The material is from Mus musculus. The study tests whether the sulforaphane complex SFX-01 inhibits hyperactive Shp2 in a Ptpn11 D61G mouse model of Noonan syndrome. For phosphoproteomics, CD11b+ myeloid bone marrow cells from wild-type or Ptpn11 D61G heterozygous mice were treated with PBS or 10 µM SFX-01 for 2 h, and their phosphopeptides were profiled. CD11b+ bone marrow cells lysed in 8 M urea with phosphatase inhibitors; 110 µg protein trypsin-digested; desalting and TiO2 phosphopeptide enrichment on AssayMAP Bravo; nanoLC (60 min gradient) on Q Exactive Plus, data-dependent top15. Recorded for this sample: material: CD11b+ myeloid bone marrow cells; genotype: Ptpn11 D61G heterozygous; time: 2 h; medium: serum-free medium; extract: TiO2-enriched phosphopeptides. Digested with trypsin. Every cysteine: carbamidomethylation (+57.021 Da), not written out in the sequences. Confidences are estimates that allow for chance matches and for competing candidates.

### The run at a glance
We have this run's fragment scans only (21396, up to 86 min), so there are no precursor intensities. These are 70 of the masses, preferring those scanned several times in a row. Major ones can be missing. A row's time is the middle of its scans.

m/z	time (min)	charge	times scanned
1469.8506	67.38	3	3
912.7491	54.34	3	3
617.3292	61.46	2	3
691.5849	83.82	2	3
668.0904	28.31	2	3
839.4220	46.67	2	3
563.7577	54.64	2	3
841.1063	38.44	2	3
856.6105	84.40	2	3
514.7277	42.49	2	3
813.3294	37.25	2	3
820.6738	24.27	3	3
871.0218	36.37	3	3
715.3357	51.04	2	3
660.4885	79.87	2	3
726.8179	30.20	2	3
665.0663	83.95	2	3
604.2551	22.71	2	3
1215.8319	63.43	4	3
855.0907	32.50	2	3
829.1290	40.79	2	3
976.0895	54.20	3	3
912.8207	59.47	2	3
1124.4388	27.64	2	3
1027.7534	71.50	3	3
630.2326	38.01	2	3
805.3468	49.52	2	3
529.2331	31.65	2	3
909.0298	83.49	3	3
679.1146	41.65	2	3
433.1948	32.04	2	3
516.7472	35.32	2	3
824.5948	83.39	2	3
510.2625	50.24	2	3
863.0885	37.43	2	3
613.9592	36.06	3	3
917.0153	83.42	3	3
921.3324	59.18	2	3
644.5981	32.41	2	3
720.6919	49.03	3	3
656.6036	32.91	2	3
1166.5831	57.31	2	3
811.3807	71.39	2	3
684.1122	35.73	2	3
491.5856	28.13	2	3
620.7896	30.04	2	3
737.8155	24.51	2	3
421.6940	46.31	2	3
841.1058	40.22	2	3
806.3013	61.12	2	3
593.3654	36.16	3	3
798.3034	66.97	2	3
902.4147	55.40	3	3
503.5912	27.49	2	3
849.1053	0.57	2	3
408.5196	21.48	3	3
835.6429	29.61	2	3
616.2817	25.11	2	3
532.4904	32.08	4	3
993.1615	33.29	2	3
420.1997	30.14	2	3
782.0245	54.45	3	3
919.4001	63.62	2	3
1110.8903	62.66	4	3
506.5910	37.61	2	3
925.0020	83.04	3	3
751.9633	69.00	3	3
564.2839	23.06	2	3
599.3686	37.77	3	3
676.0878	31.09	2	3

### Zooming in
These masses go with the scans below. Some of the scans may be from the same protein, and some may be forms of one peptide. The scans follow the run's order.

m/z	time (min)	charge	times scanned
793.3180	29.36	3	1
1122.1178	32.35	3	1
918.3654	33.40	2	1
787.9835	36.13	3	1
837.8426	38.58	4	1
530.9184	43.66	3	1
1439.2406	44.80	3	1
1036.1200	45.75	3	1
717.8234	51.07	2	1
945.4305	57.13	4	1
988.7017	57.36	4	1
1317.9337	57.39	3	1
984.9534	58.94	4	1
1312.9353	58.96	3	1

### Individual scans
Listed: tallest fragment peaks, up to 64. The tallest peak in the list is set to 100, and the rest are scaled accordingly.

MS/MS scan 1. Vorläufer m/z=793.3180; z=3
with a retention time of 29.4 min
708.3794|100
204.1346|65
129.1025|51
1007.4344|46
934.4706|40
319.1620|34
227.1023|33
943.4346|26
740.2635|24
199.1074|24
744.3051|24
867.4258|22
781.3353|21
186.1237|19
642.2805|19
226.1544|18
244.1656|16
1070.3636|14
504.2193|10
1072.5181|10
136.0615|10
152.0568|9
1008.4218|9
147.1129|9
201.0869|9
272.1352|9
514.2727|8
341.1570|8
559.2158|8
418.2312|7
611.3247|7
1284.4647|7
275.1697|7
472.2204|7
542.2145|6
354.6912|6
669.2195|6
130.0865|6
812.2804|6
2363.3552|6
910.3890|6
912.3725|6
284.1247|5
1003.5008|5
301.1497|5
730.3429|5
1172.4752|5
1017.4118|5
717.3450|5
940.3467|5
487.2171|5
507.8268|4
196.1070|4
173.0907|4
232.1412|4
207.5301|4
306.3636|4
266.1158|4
Potential peptides:
1. S(ph)TSDNREEAEATPETEM(ox)EAGK (45%)
2. STS(ph)DNREEAEATPETEM(ox)EAGK (30%)
3. ST(ph)SDNREEAEATPETEM(ox)EAGK (15%)
From: Rho GTPase-activating protein 30 (Arhgap30, Q640N3)
Peak labels under the best match:
708.3794|100 unassigned
204.1346|65 y2
129.1025|51 y1-H2O
1007.4344|46 y9
934.4706|40 unassigned
319.1620|34 unassigned
227.1023|33 unassigned
943.4346|26 y9-CH4SO
740.2635|24 unassigned
199.1074|24 unassigned
744.3051|24 unassigned
867.4258|22 unassigned
781.3353|21 y7
186.1237|19 y2-H2O
642.2805|19 unassigned
226.1544|18 unassigned
244.1656|16 unassigned
1070.3636|14 b9
504.2193|10 y9^2
1072.5181|10 unassigned
136.0615|10 unassigned
152.0568|9 unassigned
1008.4218|9 unassigned
147.1129|9 y1
201.0869|9 unassigned
272.1352|9 unassigned
514.2727|8 unassigned
341.1570|8 unassigned
559.2158|8 unassigned
418.2312|7 unassigned
611.3247|7 unassigned
1284.4647|7 unassigned
275.1697|7 y3
472.2204|7 y9-CH4SO^2
542.2145|6 unassigned
354.6912|6 unassigned
669.2195|6 unassigned
130.0865|6 y1-NH3
812.2804|6 unassigned
2363.3552|6 unassigned
910.3890|6 y8
912.3725|6 unassigned
284.1247|5 unassigned
1003.5008|5 unassigned
301.1497|5 unassigned
730.3429|5 unassigned
1172.4752|5 b11-H3PO4
1017.4118|5 unassigned
717.3450|5 y7-CH4SO
940.3467|5 unassigned
487.2171|5 unassigned
507.8268|4 unassigned
196.1070|4 unassigned
173.0907|4 unassigned
232.1412|4 unassigned
207.5301|4 unassigned
306.3636|4 unassigned
266.1158|4 unassigned

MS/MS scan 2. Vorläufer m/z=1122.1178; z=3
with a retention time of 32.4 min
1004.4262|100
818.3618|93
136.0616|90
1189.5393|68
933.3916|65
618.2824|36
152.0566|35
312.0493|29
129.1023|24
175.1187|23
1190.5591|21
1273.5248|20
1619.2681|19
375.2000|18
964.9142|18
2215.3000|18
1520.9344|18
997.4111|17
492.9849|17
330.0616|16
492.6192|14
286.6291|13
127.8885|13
Potential peptides:
1. STS(ph)DNREEAEATPETEM(ox)EAGKADAEGGEAER selected as M+1 (25%)
2. STSDNREEAEAT(ph)PETEM(ox)EAGKADAEGGEAER selected as M+1 (25%)
3. S(ph)TSDNREEAEATPETEM(ox)EAGKADAEGGEAER selected as M+1 (20%)
4. ST(ph)SDNREEAEATPETEM(ox)EAGKADAEGGEAER selected as M+1 (10%)
From: Rho GTPase-activating protein 30 (Arhgap30, Q640N3)
Peak labels under the best match:
1004.4262|100 y10
818.3618|93 y8
136.0616|90 unassigned
1189.5393|68 y12
933.3916|65 y9
618.2824|36 y6
152.0566|35 unassigned
312.0493|29 unassigned
129.1023|24 unassigned
175.1187|23 y1
1190.5591|21 unassigned
1273.5248|20 b12-H3PO4
1619.2681|19 unassigned
375.2000|18 y3
964.9142|18 unassigned
2215.3000|18 unassigned
1520.9344|18 unassigned
997.4111|17 unassigned
492.9849|17 unassigned
330.0616|16 unassigned
492.6192|14 unassigned
286.6291|13 unassigned
127.8885|13 unassigned

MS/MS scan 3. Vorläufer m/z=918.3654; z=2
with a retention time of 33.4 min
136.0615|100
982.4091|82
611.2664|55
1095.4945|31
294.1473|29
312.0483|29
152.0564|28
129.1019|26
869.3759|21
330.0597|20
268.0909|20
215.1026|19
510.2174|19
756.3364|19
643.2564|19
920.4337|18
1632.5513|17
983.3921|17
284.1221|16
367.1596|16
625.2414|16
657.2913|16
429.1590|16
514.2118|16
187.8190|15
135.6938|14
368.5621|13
Potential peptides:
1. VDS(ph)TEEINEQTSEM(ox)K (85%)
2. VDST(ph)EEINEQTSEM(ox)K (10%)
From: Rho GTPase-activating protein 30 (Arhgap30, Q640N3)
Peak labels under the best match:
136.0615|100 unassigned
982.4091|82 y8
611.2664|55 y5
1095.4945|31 y9
294.1473|29 y2
312.0483|29 unassigned
152.0564|28 unassigned
129.1019|26 y1-H2O
869.3759|21 parent-H3PO4^2
330.0597|20 unassigned
268.0909|20 unassigned
215.1026|19 b2
510.2174|19 y4
756.3364|19 b7-H3PO4
643.2564|19 b6-H3PO4
920.4337|18 unassigned
1632.5513|17 unassigned
983.3921|17 unassigned
284.1221|16 b3-H3PO4
367.1596|16 unassigned
625.2414|16 unassigned
657.2913|16 unassigned
429.1590|16 unassigned
514.2118|16 b5-H3PO4
187.8190|15 unassigned
135.6938|14 unassigned
368.5621|13 unassigned

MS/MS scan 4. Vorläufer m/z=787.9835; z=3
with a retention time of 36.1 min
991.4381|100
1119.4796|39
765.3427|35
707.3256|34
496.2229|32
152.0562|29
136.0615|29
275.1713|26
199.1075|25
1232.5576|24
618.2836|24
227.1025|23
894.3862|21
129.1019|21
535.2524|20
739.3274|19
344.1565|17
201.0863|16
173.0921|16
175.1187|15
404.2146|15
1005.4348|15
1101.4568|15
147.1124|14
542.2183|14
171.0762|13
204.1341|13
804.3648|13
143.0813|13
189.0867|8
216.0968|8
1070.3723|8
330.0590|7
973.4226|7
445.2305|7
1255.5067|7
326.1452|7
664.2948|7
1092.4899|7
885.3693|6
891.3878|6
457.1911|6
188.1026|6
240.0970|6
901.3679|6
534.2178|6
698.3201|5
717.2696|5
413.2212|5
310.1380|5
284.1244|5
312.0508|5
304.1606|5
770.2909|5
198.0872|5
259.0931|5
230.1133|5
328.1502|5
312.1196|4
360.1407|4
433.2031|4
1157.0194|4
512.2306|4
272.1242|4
Potential peptides:
1. STS(ph)DNREEAEATPETEMEAGK (70%)
2. S(ph)TSDNREEAEATPETEMEAGK (15%)
3. ST(ph)SDNREEAEATPETEMEAGK (10%)
From: Rho GTPase-activating protein 30 (Arhgap30, Q640N3)
Peak labels under the best match:
991.4381|100 y9
1119.4796|39 unassigned
765.3427|35 y7
707.3256|34 unassigned
496.2229|32 y9^2
152.0562|29 unassigned
136.0615|29 unassigned
275.1713|26 y3
199.1075|25 unassigned
1232.5576|24 unassigned
618.2836|24 unassigned
227.1025|23 unassigned
894.3862|21 y8
129.1019|21 y1-H2O
535.2524|20 y5
739.3274|19 unassigned
344.1565|17 unassigned
201.0863|16 unassigned
173.0921|16 unassigned
175.1187|15 unassigned
404.2146|15 y4
1005.4348|15 unassigned
1101.4568|15 unassigned
147.1124|14 y1
542.2183|14 unassigned
171.0762|13 b2-H2O
204.1341|13 y2
804.3648|13 unassigned
143.0813|13 unassigned
189.0867|8 b2
216.0968|8 unassigned
1070.3723|8 b9
330.0590|7 unassigned
973.4226|7 y9-H2O
445.2305|7 unassigned
1255.5067|7 unassigned
326.1452|7 unassigned
664.2948|7 y6
1092.4899|7 y10
885.3693|6 unassigned
891.3878|6 unassigned
457.1911|6 internal PETE
188.1026|6 unassigned
240.0970|6 unassigned
901.3679|6 b8-H3PO4
534.2178|6 unassigned
698.3201|5 unassigned
717.2696|5 internal PETEME
413.2212|5 unassigned
310.1380|5 internal TPE-H2O
284.1244|5 unassigned
312.0508|5 unassigned
304.1606|5 unassigned
770.2909|5 unassigned
198.0872|5 unassigned
259.0931|5 unassigned
230.1133|5 unassigned
328.1502|5 internal TPE
312.1196|4 unassigned
360.1407|4 internal ETE
433.2031|4 unassigned
1157.0194|4 unassigned
512.2306|4 unassigned
272.1242|4 internal AEA

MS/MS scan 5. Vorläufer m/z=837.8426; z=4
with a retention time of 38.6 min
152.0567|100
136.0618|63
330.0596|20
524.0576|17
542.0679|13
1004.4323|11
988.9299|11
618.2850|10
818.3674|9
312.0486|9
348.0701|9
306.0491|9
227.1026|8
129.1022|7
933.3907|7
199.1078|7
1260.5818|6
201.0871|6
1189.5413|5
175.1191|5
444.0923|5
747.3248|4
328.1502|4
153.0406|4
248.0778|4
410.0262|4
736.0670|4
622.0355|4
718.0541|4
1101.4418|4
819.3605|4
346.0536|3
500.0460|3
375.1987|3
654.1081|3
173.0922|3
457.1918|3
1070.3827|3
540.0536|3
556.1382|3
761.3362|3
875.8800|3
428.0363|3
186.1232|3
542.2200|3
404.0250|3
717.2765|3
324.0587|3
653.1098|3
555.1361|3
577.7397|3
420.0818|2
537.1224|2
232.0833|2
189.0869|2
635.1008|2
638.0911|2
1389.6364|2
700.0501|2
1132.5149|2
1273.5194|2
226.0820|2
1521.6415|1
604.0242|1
Potential peptides:
1. STS(ph)DNREEAEATPETEMEAGKADAEGGEAER selected as M+1 (80%)
2. S(ph)TSDNREEAEATPETEMEAGKADAEGGEAER selected as M+1 (10%)
From: Rho GTPase-activating protein 30 (Arhgap30, Q640N3)
Peak labels under the best match:
152.0567|100 unassigned
136.0618|63 unassigned
330.0596|20 unassigned
524.0576|17 unassigned
542.0679|13 unassigned
1004.4323|11 y10
988.9299|11 y19^2
618.2850|10 y6
818.3674|9 y8
312.0486|9 unassigned
348.0701|9 unassigned
306.0491|9 unassigned
227.1026|8 unassigned
129.1022|7 unassigned
933.3907|7 y9
199.1078|7 unassigned
1260.5818|6 y13
201.0871|6 unassigned
1189.5413|5 y12
175.1191|5 y1
444.0923|5 unassigned
747.3248|4 y7
328.1502|4 unassigned
153.0406|4 unassigned
248.0778|4 unassigned
410.0262|4 unassigned
736.0670|4 unassigned
622.0355|4 unassigned
718.0541|4 unassigned
1101.4418|4 b10-H3PO4
819.3605|4 unassigned
346.0536|3 unassigned
500.0460|3 unassigned
375.1987|3 y3
654.1081|3 unassigned
173.0922|3 unassigned
457.1918|3 unassigned
1070.3827|3 b9
540.0536|3 unassigned
556.1382|3 unassigned
761.3362|3 unassigned
875.8800|3 y17^2
428.0363|3 unassigned
186.1232|3 unassigned
542.2200|3 unassigned
404.0250|3 unassigned
717.2765|3 unassigned
324.0587|3 unassigned
653.1098|3 unassigned
555.1361|3 unassigned
577.7397|3 unassigned
420.0818|2 unassigned
537.1224|2 unassigned
232.0833|2 unassigned
189.0869|2 b2
635.1008|2 unassigned
638.0911|2 unassigned
1389.6364|2 y14
700.0501|2 unassigned
1132.5149|2 y11
1273.5194|2 b12-H3PO4
226.0820|2 unassigned
1521.6415|1 unassigned
604.0242|1 unassigned

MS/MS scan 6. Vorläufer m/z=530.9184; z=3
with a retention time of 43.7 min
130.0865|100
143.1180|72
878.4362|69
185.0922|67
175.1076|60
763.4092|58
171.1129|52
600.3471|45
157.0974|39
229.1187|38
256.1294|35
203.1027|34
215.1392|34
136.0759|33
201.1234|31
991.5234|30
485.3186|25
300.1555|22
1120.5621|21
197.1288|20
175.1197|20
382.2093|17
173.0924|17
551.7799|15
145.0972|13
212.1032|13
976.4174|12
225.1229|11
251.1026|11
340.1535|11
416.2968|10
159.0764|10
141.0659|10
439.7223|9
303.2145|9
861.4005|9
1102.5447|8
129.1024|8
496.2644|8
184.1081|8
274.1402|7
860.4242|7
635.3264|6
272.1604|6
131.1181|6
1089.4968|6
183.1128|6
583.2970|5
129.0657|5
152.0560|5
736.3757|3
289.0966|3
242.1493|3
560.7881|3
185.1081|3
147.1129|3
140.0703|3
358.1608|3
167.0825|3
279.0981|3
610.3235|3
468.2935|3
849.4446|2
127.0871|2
Potential peptides:
1. TTAVEIDYDS(ph)LKR (99%)
From: FYN-binding protein 1 (Fyb1, O35601)
Peak labels:
130.0865|100 unassigned
143.1180|72 internal AV-CO
878.4362|69 y7-H3PO4
185.0922|67 b2-H2O
175.1076|60 a2
763.4092|58 y6-H3PO4
171.1129|52 internal AV
600.3471|45 y5-H3PO4
157.0974|39 unassigned
229.1187|38 internal VE
256.1294|35 b3-H2O
203.1027|34 b2
215.1392|34 unassigned
136.0759|33 imm. Y
201.1234|31 internal VE-CO
991.5234|30 y8-H3PO4
485.3186|25 y4-H3PO4
300.1555|22 internal AVE
1120.5621|21 y9-H3PO4
197.1288|20 unassigned
175.1197|20 y1
382.2093|17 y6-H3PO4^2
173.0924|17 internal TA
551.7799|15 unassigned
145.0972|13 internal TA-CO
212.1032|13 unassigned
976.4174|12 y7
225.1229|11 unassigned
251.1026|11 internal DY-CO
340.1535|11 internal EID-H2O
416.2968|10 y3
159.0764|10 unassigned
141.0659|10 unassigned
439.7223|9 y7-H3PO4^2
303.2145|9 y2
861.4005|9 y6
1102.5447|8 unassigned
129.1024|8 unassigned
496.2644|8 y8-H3PO4^2
184.1081|8 unassigned
274.1402|7 b3
860.4242|7 unassigned
635.3264|6 unassigned
272.1604|6 internal TAV
131.1181|6 unassigned
1089.4968|6 y8
183.1128|6 unassigned
583.2970|5 y4
129.0657|5 unassigned
152.0560|5 unassigned
736.3757|3 unassigned
289.0966|3 unassigned
242.1493|3 unassigned
560.7881|3 y9-H3PO4^2
185.1081|3 unassigned
147.1129|3 unassigned
140.0703|3 unassigned
358.1608|3 internal EID
167.0825|3 unassigned
279.0981|3 internal DY
610.3235|3 y10-H3PO4^2
468.2935|3 unassigned
849.4446|2 unassigned
127.0871|2 unassigned

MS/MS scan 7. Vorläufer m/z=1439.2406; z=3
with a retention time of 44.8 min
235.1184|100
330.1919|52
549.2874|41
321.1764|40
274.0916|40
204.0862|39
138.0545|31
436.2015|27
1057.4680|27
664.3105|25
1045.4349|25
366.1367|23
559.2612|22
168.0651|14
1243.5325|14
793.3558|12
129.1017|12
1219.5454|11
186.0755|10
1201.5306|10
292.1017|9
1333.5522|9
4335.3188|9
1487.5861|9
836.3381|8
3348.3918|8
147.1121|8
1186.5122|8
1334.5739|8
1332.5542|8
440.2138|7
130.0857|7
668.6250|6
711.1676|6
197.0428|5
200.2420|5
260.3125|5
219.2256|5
Potential peptides:
1. HPINDENQDGVMHS(ph)DGTGNLEEEQESEGETYEDIDSSK selected as M+1 (65%)
2. HPINDENQDGVMHSDGTGNLEEEQES(ph)EGETYEDIDSSK selected as M+1 (15%)
3. HPINDENQDGVMHSDGT(ph)GNLEEEQESEGETYEDIDSSK selected as M+1 (5%)
From: FYN-binding protein 1 (Fyb1, O35601)
Peak labels under the best match:
235.1184|100 b2
330.1919|52 b3-H2O
549.2874|41 y5
321.1764|40 y3
274.0916|40 unassigned
204.0862|39 unassigned
138.0545|31 unassigned
436.2015|27 y4
1057.4680|27 y9
664.3105|25 y6
1045.4349|25 b9-H2O
366.1367|23 unassigned
559.2612|22 b5-H2O
168.0651|14 unassigned
1243.5325|14 y11
793.3558|12 y7
129.1017|12 y1-H2O
1219.5454|11 unassigned
186.0755|10 unassigned
1201.5306|10 b11-H2O
292.1017|9 unassigned
1333.5522|9 b12-NH3
4335.3188|9 unassigned
1487.5861|9 unassigned
836.3381|8 b15-H3PO4^2
3348.3918|8 unassigned
147.1121|8 y1
1186.5122|8 y10
1334.5739|8 unassigned
1332.5542|8 b12-H2O
440.2138|7 internal PIND
130.0857|7 y1-NH3
668.6250|6 unassigned
711.1676|6 unassigned
197.0428|5 unassigned
200.2420|5 unassigned
260.3125|5 unassigned
219.2256|5 unassigned

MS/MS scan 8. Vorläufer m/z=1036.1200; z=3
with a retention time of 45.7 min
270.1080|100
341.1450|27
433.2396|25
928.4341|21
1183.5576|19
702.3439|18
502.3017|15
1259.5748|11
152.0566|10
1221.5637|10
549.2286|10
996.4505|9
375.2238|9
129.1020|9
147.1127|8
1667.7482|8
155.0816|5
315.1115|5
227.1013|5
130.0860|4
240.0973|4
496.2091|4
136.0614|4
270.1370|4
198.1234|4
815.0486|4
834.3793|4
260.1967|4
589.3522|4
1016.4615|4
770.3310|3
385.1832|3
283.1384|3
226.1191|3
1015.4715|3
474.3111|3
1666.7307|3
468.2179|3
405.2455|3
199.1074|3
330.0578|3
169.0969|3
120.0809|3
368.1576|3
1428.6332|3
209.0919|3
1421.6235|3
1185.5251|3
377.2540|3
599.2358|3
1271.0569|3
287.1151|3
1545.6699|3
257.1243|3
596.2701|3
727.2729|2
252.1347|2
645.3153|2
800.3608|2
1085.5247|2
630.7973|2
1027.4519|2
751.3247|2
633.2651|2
Potential peptides:
1. EPAPGDPGCGPEELRPPS(ph)PASPEGPDTGQK (90%)
From: Oxidation resistance protein 1 (Oxr1, E9Q0A7)
Peak labels:
270.1080|100 internal PGD
341.1450|27 internal APGD
433.2396|25 y4
928.4341|21 y9
1183.5576|19 y12
702.3439|18 y7
502.3017|15 unassigned
1259.5748|11 unassigned
152.0566|10 unassigned
1221.5637|10 y24-H3PO4^2
549.2286|10 b6-H2O
996.4505|9 unassigned
375.2238|9 unassigned
129.1020|9 y1-H2O
147.1127|8 y1
1667.7482|8 unassigned
155.0816|5 unassigned
315.1115|5 internal PGC
227.1013|5 b2
130.0860|4 y1-NH3
240.0973|4 unassigned
496.2091|4 unassigned
136.0614|4 unassigned
270.1370|4 unassigned
198.1234|4 unassigned
815.0486|4 unassigned
834.3793|4 unassigned
260.1967|4 unassigned
589.3522|4 unassigned
1016.4615|4 unassigned
770.3310|3 unassigned
385.1832|3 unassigned
283.1384|3 unassigned
226.1191|3 internal APG
1015.4715|3 y10
474.3111|3 unassigned
1666.7307|3 unassigned
468.2179|3 unassigned
405.2455|3 unassigned
199.1074|3 a2
330.0578|3 unassigned
169.0969|3 unassigned
120.0809|3 unassigned
368.1576|3 unassigned
1428.6332|3 unassigned
209.0919|3 b2-H2O
1421.6235|3 unassigned
1185.5251|3 unassigned
377.2540|3 unassigned
599.2358|3 unassigned
1271.0569|3 b25-H2O^2
287.1151|3 unassigned
1545.6699|3 b15-NH3
257.1243|3 unassigned
596.2701|3 unassigned
727.2729|2 unassigned
252.1347|2 unassigned
645.3153|2 y6
800.3608|2 unassigned
1085.5247|2 unassigned
630.7973|2 unassigned
1027.4519|2 y19-H2O^2
751.3247|2 unassigned
633.2651|2 unassigned

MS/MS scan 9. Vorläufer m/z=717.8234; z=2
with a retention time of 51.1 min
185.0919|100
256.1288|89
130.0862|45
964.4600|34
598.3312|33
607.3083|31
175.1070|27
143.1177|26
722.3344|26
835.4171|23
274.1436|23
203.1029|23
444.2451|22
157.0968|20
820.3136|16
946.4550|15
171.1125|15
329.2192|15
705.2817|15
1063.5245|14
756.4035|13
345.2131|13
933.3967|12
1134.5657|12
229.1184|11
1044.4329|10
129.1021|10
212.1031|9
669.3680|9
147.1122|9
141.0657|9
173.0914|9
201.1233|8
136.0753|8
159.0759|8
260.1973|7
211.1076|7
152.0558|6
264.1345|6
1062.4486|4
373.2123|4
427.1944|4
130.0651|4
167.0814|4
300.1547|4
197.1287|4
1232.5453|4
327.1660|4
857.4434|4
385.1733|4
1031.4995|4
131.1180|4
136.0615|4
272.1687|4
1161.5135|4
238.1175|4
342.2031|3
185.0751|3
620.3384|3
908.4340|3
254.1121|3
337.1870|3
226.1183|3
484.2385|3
Compared with scan 6, the neutral mass is about 156.10 Da lighter. Shared peaks include that scan's b2 and b3. Moved by the same mass: scan 6's y2 to 147.1122 (y1 here), y3 to 260.1973 (y2 here), y4 to 427.1944 (y3 here), y7 to 820.3136 (y6 here), y8 to 933.3967 (y7 here).
Potential peptides:
1. TTAVEIDYDS(ph)LK (99%)
From: FYN-binding protein 1 (Fyb1, O35601)
Peak labels:
185.0919|100 b2-H2O
256.1288|89 b3-H2O
130.0862|45 y1-NH3
964.4600|34 y8-H3PO4
598.3312|33 unassigned
607.3083|31 y5-H3PO4
175.1070|27 a2
143.1177|26 internal AV-CO
722.3344|26 y6-H3PO4
835.4171|23 y7-H3PO4
274.1436|23 b3
203.1029|23 b2
444.2451|22 y4-H3PO4
157.0968|20 unassigned
820.3136|16 y6
946.4550|15 unassigned
171.1125|15 internal AV
329.2192|15 y3-H3PO4
705.2817|15 y5
1063.5245|14 y9-H3PO4
756.4035|13 unassigned
345.2131|13 a4
933.3967|12 y7
1134.5657|12 y10-H3PO4
229.1184|11 internal VE
1044.4329|10 y8-H2O
129.1021|10 y1-H2O
212.1031|9 unassigned
669.3680|9 unassigned
147.1122|9 y1
141.0657|9 unassigned
173.0914|9 internal TA
201.1233|8 internal VE-CO
136.0753|8 imm. Y
159.0759|8 unassigned
260.1973|7 y2
211.1076|7 internal VE-H2O
152.0558|6 unassigned
264.1345|6 unassigned
1062.4486|4 y8
373.2123|4 b4
427.1944|4 y3
130.0651|4 unassigned
167.0814|4 unassigned
300.1547|4 internal AVE
197.1287|4 unassigned
1232.5453|4 y10
327.1660|4 unassigned
857.4434|4 unassigned
385.1733|4 unassigned
1031.4995|4 unassigned
131.1180|4 unassigned
136.0615|4 unassigned
272.1687|4 unassigned
1161.5135|4 y9
238.1175|4 unassigned
342.2031|3 internal VEI
185.0751|3 unassigned
620.3384|3 unassigned
908.4340|3 unassigned
254.1121|3 unassigned
337.1870|3 unassigned
226.1183|3 unassigned
484.2385|3 b5-H2O

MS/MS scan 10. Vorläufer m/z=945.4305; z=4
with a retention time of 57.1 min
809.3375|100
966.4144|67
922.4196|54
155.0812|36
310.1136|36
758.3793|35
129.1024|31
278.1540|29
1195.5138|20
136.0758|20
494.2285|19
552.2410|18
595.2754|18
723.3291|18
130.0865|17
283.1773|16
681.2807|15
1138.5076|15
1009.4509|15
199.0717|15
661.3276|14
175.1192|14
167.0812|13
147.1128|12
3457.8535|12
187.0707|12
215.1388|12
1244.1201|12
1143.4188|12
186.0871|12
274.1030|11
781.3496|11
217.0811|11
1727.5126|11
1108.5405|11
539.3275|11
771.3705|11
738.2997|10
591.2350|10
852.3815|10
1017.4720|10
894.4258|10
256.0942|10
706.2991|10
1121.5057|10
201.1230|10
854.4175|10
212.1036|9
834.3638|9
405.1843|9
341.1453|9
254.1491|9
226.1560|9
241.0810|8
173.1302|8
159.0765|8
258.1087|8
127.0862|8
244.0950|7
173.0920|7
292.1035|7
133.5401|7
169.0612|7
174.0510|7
Potential peptides:
1. GDHLEEGALSEGPGVELLRVDS(ph)TEEINEQTSEMK (70%)
2. GDHLEEGALSEGPGVELLRVDST(ph)EEINEQTSEMK (30%)
From: Rho GTPase-activating protein 30 (Arhgap30, Q640N3)
Peak labels under the best match:
809.3375|100 b8
966.4144|67 y8
922.4196|54 b9
155.0812|36 internal GP
310.1136|36 b3
758.3793|35 unassigned
129.1024|31 y1-H2O
278.1540|29 y2
1195.5138|20 b12
136.0758|20 unassigned
494.2285|19 y4
552.2410|18 b5
595.2754|18 y5
723.3291|18 y6
130.0865|17 y1-NH3
283.1773|16 unassigned
681.2807|15 b6
1138.5076|15 b11
1009.4509|15 b10
199.0717|15 internal SE-H2O
661.3276|14 unassigned
175.1192|14 unassigned
167.0812|13 unassigned
147.1128|12 y1
3457.8535|12 unassigned
187.0707|12 internal EG
215.1388|12 unassigned
1244.1201|12 unassigned
1143.4188|12 unassigned
186.0871|12 unassigned
274.1030|11 internal SEG
781.3496|11 a8
217.0811|11 internal SE
1727.5126|11 unassigned
1108.5405|11 unassigned
539.3275|11 unassigned
771.3705|11 unassigned
738.2997|10 b7
591.2350|10 unassigned
852.3815|10 y7
1017.4720|10 unassigned
894.4258|10 a9
256.0942|10 internal SEG-H2O
706.2991|10 y6-NH3
1121.5057|10 unassigned
201.1230|10 internal LS
854.4175|10 unassigned
212.1036|9 b4^2
834.3638|9 y7-H2O
405.1843|9 b4-H2O
341.1453|9 b6^2
254.1491|9 internal PGV
226.1560|9 unassigned
241.0810|8 unassigned
173.1302|8 unassigned
159.0765|8 internal EG-CO
258.1087|8 internal EQ
127.0862|8 internal GP-CO
244.0950|7 unassigned
173.0920|7 unassigned
292.1035|7 b3-H2O
133.5401|7 unassigned
169.0612|7 internal EG-H2O
174.0510|7 unassigned

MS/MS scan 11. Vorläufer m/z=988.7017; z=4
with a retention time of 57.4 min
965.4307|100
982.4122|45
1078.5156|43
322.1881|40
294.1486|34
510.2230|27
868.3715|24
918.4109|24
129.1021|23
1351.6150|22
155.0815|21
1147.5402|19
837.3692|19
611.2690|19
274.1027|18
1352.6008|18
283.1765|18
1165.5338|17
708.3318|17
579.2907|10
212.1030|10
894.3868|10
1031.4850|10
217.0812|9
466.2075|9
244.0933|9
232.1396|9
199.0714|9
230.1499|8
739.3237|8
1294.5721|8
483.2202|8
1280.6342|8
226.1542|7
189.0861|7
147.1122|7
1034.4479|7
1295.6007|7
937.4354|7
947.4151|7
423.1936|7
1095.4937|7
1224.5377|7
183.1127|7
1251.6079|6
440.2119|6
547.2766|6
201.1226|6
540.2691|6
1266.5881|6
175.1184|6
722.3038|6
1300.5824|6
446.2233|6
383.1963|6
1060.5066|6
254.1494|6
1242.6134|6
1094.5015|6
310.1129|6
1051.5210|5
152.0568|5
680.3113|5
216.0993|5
Potential peptides:
1. GVGDHLEEGALSEGPGVELLRVDS(ph)TEEINEQTSEM(ox)K selected as M+1 (70%)
2. GVGDHLEEGALSEGPGVELLRVDST(ph)EEINEQTSEM(ox)K selected as M+1 (25%)
From: Rho GTPase-activating protein 30 (Arhgap30, Q640N3)
Peak labels under the best match:
965.4307|100 b10
982.4122|45 y8
1078.5156|43 b11
322.1881|40 unassigned
294.1486|34 y2
510.2230|27 y4
868.3715|24 y7
918.4109|24 y8-CH4SO
129.1021|23 a2
1351.6150|22 b14
155.0815|21 internal GP
1147.5402|19 b12-H2O
837.3692|19 b8
611.2690|19 y5
274.1027|18 internal SEG
1352.6008|18 unassigned
283.1765|18 unassigned
1165.5338|17 b12
708.3318|17 b7
579.2907|10 b6
212.1030|10 y3^2
894.3868|10 b9
1031.4850|10 unassigned
217.0812|9 internal SE
466.2075|9 b5
244.0933|9 internal NE
232.1396|9 unassigned
199.0714|9 internal SE-H2O
230.1499|8 y2-CH4SO
739.3237|8 y6
1294.5721|8 b13
483.2202|8 b10^2
1280.6342|8 unassigned
226.1542|7 unassigned
189.0861|7 internal TS
147.1122|7 y1
1034.4479|7 unassigned
1295.6007|7 unassigned
937.4354|7 a10
947.4151|7 b10-H2O
423.1936|7 y3
1095.4937|7 y9
1224.5377|7 y10
183.1127|7 internal LS-H2O
1251.6079|6 y22-H3PO4^2
440.2119|6 unassigned
547.2766|6 unassigned
201.1226|6 internal LS
540.2691|6 unassigned
1266.5881|6 a13
175.1184|6 unassigned
722.3038|6 y6-NH3
1300.5824|6 y22^2
446.2233|6 y4-CH4SO
383.1963|6 unassigned
1060.5066|6 b11-H2O
254.1494|6 internal PGV
1242.6134|6 unassigned
1094.5015|6 unassigned
310.1129|6 internal GDH
1051.5210|5 unassigned
152.0568|5 unassigned
680.3113|5 unassigned
216.0993|5 internal NE-CO

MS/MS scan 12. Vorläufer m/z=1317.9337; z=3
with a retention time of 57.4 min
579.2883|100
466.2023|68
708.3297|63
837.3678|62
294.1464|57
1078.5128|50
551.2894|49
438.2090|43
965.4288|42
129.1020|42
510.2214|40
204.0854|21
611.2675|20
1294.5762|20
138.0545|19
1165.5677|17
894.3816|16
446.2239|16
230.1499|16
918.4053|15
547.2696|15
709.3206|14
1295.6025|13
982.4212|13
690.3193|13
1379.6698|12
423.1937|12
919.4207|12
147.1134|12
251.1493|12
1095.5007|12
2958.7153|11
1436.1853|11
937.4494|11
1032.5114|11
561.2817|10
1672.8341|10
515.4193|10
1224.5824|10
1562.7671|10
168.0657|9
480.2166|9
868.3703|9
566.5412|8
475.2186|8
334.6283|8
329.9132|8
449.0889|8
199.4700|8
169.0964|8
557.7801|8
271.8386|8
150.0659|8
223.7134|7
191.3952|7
Potential peptides:
1. GVGDHLEEGALSEGPGVELLRVDS(ph)TEEINEQTSEM(ox)K selected as M+1 (60%)
2. GVGDHLEEGALSEGPGVELLRVDST(ph)EEINEQTSEM(ox)K selected as M+1 (30%)
From: Rho GTPase-activating protein 30 (Arhgap30, Q640N3)
Peak labels under the best match:
579.2883|100 b6
466.2023|68 b5
708.3297|63 b7
837.3678|62 b8
294.1464|57 y2
1078.5128|50 b11
551.2894|49 a6
438.2090|43 a5
965.4288|42 b10
129.1020|42 a2
510.2214|40 y4
204.0854|21 unassigned
611.2675|20 y5
1294.5762|20 b13
138.0545|19 unassigned
1165.5677|17 b12
894.3816|16 b9
446.2239|16 y4-CH4SO
230.1499|16 y2-CH4SO
918.4053|15 unassigned
547.2696|15 y5-CH4SO
709.3206|14 unassigned
1295.6025|13 unassigned
982.4212|13 y8
690.3193|13 b7-H2O
1379.6698|12 b27-H3PO4^2
423.1937|12 y3
919.4207|12 unassigned
147.1134|12 y1
251.1493|12 internal HL
1095.5007|12 y9
2958.7153|11 unassigned
1436.1853|11 b28-H3PO4^2
937.4494|11 unassigned
1032.5114|11 unassigned
561.2817|10 b6-H2O
1672.8341|10 unassigned
515.4193|10 unassigned
1224.5824|10 unassigned
1562.7671|10 unassigned
168.0657|9 unassigned
480.2166|9 unassigned
868.3703|9 y7
566.5412|8 unassigned
475.2186|8 unassigned
334.6283|8 unassigned
329.9132|8 unassigned
449.0889|8 unassigned
199.4700|8 unassigned
169.0964|8 unassigned
557.7801|8 unassigned
271.8386|8 unassigned
150.0659|8 unassigned
223.7134|7 unassigned
191.3952|7 unassigned

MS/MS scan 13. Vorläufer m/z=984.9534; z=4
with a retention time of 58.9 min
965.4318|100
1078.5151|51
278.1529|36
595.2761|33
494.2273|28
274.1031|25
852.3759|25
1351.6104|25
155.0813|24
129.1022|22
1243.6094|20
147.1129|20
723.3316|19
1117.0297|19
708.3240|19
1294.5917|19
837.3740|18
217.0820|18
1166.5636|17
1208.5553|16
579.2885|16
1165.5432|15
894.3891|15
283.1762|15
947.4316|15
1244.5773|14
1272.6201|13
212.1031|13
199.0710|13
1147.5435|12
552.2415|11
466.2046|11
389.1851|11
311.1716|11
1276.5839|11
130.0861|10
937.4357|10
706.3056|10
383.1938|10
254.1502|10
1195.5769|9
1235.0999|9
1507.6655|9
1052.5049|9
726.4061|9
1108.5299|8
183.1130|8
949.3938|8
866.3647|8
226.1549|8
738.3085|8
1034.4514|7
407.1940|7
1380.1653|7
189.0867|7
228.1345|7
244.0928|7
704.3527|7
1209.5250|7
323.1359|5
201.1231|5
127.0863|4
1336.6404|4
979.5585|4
Potential peptides:
1. GVGDHLEEGALSEGPGVELLRVDS(ph)TEEINEQTSEMK selected as M+2 (75%)
2. GVGDHLEEGALSEGPGVELLRVDST(ph)EEINEQTSEMK selected as M+2 (25%)
From: Rho GTPase-activating protein 30 (Arhgap30, Q640N3)
Peak labels under the best match:
965.4318|100 b10
1078.5151|51 b11
278.1529|36 y2
595.2761|33 y5
494.2273|28 y4
274.1031|25 internal SEG
852.3759|25 y7
1351.6104|25 b14
155.0813|24 internal GP
129.1022|22 a2
1243.6094|20 y22-H3PO4^2
147.1129|20 y1
723.3316|19 y6
1117.0297|19 y19-H3PO4^2
708.3240|19 b7
1294.5917|19 b13
837.3740|18 b8
217.0820|18 internal SE
1166.5636|17 y20-H3PO4^2
1208.5553|16 y10
579.2885|16 b6
1165.5432|15 b12
894.3891|15 b9
283.1762|15 unassigned
947.4316|15 unassigned
1244.5773|14 unassigned
1272.6201|13 unassigned
212.1031|13 internal GPG
199.0710|13 internal SE-H2O
1147.5435|12 b12-H2O
552.2415|11 unassigned
466.2046|11 b5
389.1851|11 y3-H2O
311.1716|11 internal GPGV
1276.5839|11 b13-H2O
130.0861|10 y1-NH3
937.4357|10 a10
706.3056|10 y6-NH3
383.1938|10 internal PGVE
254.1502|10 internal PGV
1195.5769|9 unassigned
1235.0999|9 unassigned
1507.6655|9 y13-H3PO4
1052.5049|9 y18-H3PO4^2
726.4061|9 unassigned
1108.5299|8 unassigned
183.1130|8 internal LS-H2O
949.3938|8 y8-NH3
866.3647|8 unassigned
226.1549|8 unassigned
738.3085|8 unassigned
1034.4514|7 unassigned
407.1940|7 y3
1380.1653|7 y25-H3PO4^2
189.0867|7 internal TS
228.1345|7 internal IN
244.0928|7 internal NE
704.3527|7 unassigned
1209.5250|7 unassigned
323.1359|5 unassigned
201.1231|5 internal LS
127.0863|4 internal GP-CO
1336.6404|4 y24-H3PO4^2
979.5585|4 unassigned

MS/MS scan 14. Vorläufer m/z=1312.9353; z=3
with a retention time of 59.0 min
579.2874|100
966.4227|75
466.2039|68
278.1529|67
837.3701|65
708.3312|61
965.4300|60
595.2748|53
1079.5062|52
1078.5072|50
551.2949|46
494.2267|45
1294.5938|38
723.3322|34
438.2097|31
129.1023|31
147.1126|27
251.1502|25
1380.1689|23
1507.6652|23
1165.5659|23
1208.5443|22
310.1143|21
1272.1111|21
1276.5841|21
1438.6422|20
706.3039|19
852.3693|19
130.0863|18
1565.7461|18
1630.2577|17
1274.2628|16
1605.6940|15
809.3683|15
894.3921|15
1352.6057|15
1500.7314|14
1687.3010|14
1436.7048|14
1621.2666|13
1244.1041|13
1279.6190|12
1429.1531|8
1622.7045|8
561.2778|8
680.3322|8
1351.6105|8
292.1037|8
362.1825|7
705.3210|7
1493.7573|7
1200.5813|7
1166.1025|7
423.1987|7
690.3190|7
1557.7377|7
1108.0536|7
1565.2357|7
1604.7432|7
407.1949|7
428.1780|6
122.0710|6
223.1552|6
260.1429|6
Potential peptides:
1. GVGDHLEEGALSEGPGVELLRVDS(ph)TEEINEQTSEMK selected as M+2 (85%)
2. GVGDHLEEGALSEGPGVELLRVDST(ph)EEINEQTSEMK selected as M+2 (10%)
From: Rho GTPase-activating protein 30 (Arhgap30, Q640N3)
Peak labels under the best match:
579.2874|100 b6
966.4227|75 y8
466.2039|68 b5
278.1529|67 y2
837.3701|65 b8
708.3312|61 b7
965.4300|60 b10
595.2748|53 y5
1079.5062|52 y9
1078.5072|50 b11
551.2949|46 a6
494.2267|45 y4
1294.5938|38 b13
723.3322|34 y6
438.2097|31 a5
129.1023|31 a2
147.1126|27 y1
251.1502|25 internal HL
1380.1689|23 y25-H3PO4^2
1507.6652|23 y13-H3PO4
1165.5659|23 unassigned
1208.5443|22 y10
310.1143|21 internal GDH
1272.1111|21 y23-H3PO4^2
1276.5841|21 b13-H2O
1438.6422|20 y12
706.3039|19 y6-NH3
852.3693|19 y7
130.0863|18 y1-NH3
1565.7461|18 y29-H3PO4^2 isotope
1630.2577|17 unassigned
1274.2628|16 unassigned
1605.6940|15 unassigned
809.3683|15 unassigned
894.3921|15 b9
1352.6057|15 b14 isotope
1500.7314|14 y28-H3PO4^2
1687.3010|14 unassigned
1436.7048|14 y26-H3PO4^2
1621.2666|13 unassigned
1244.1041|13 unassigned
1279.6190|12 parent-H3PO4^3
1429.1531|8 y25^2
1622.7045|8 unassigned
561.2778|8 b6-H2O
680.3322|8 a7
1351.6105|8 b14
292.1037|8 unassigned
362.1825|7 unassigned
705.3210|7 y6-H2O
1493.7573|7 unassigned
1200.5813|7 unassigned
1166.1025|7 unassigned
423.1987|7 internal GDHL
690.3190|7 b7-H2O
1557.7377|7 b30-H3PO4^2
1108.0536|7 unassigned
1565.2357|7 y29-H3PO4^2
1604.7432|7 b17
407.1949|7 y3
428.1780|6 unassigned
122.0710|6 unassigned
223.1552|6 internal HL-CO
260.1429|6 y2-H2O

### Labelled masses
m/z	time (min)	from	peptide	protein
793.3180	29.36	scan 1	S(ph)TSDNREEAEATPETEM(ox)EAGK (site uncertain)	Arhgap30
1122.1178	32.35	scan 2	STS(ph)DNREEAEATPETEM(ox)EAGKADAEGGEAER selected as M+1 (site uncertain)	Arhgap30
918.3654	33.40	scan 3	VDS(ph)TEEINEQTSEM(ox)K (site uncertain)	Arhgap30
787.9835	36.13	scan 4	STS(ph)DNREEAEATPETEMEAGK (site uncertain)	Arhgap30
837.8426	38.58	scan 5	STS(ph)DNREEAEATPETEMEAGKADAEGGEAER selected as M+1 (site uncertain)	Arhgap30
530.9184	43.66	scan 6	TTAVEIDYDS(ph)LKR	Fyb1
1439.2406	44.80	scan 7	HPINDENQDGVMHS(ph)DGTGNLEEEQESEGETYEDIDSSK selected as M+1 (site uncertain)	Fyb1
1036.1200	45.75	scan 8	EPAPGDPGCGPEELRPPS(ph)PASPEGPDTGQK	Oxr1
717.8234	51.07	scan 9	TTAVEIDYDS(ph)LK	Fyb1
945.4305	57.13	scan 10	GDHLEEGALSEGPGVELLRVDS(ph)TEEINEQTSEMK (site uncertain)	Arhgap30
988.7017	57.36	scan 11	GVGDHLEEGALSEGPGVELLRVDS(ph)TEEINEQTSEM(ox)K selected as M+1 (site uncertain)	Arhgap30
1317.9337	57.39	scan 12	GVGDHLEEGALSEGPGVELLRVDS(ph)TEEINEQTSEM(ox)K selected as M+1 (site uncertain)	Arhgap30
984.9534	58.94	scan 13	GVGDHLEEGALSEGPGVELLRVDS(ph)TEEINEQTSEMK selected as M+2 (site uncertain)	Arhgap30
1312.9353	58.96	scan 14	GVGDHLEEGALSEGPGVELLRVDS(ph)TEEINEQTSEMK selected as M+2 (site uncertain)	Arhgap30

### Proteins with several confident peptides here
- Scans 1, 2, 3, 4, 5, 10, 11, 12, 13 and 14: 5 peptides of Rho GTPase-activating protein 30 (Arhgap30, Q640N3). These scans cover residues 669-699 and 852-887 of its 1101 residues.
- Scans 6, 7 and 9: 3 peptides of FYN-binding protein 1 (Fyb1, O35601). These scans cover residues 420-457 and 552-564 of its 819 residues.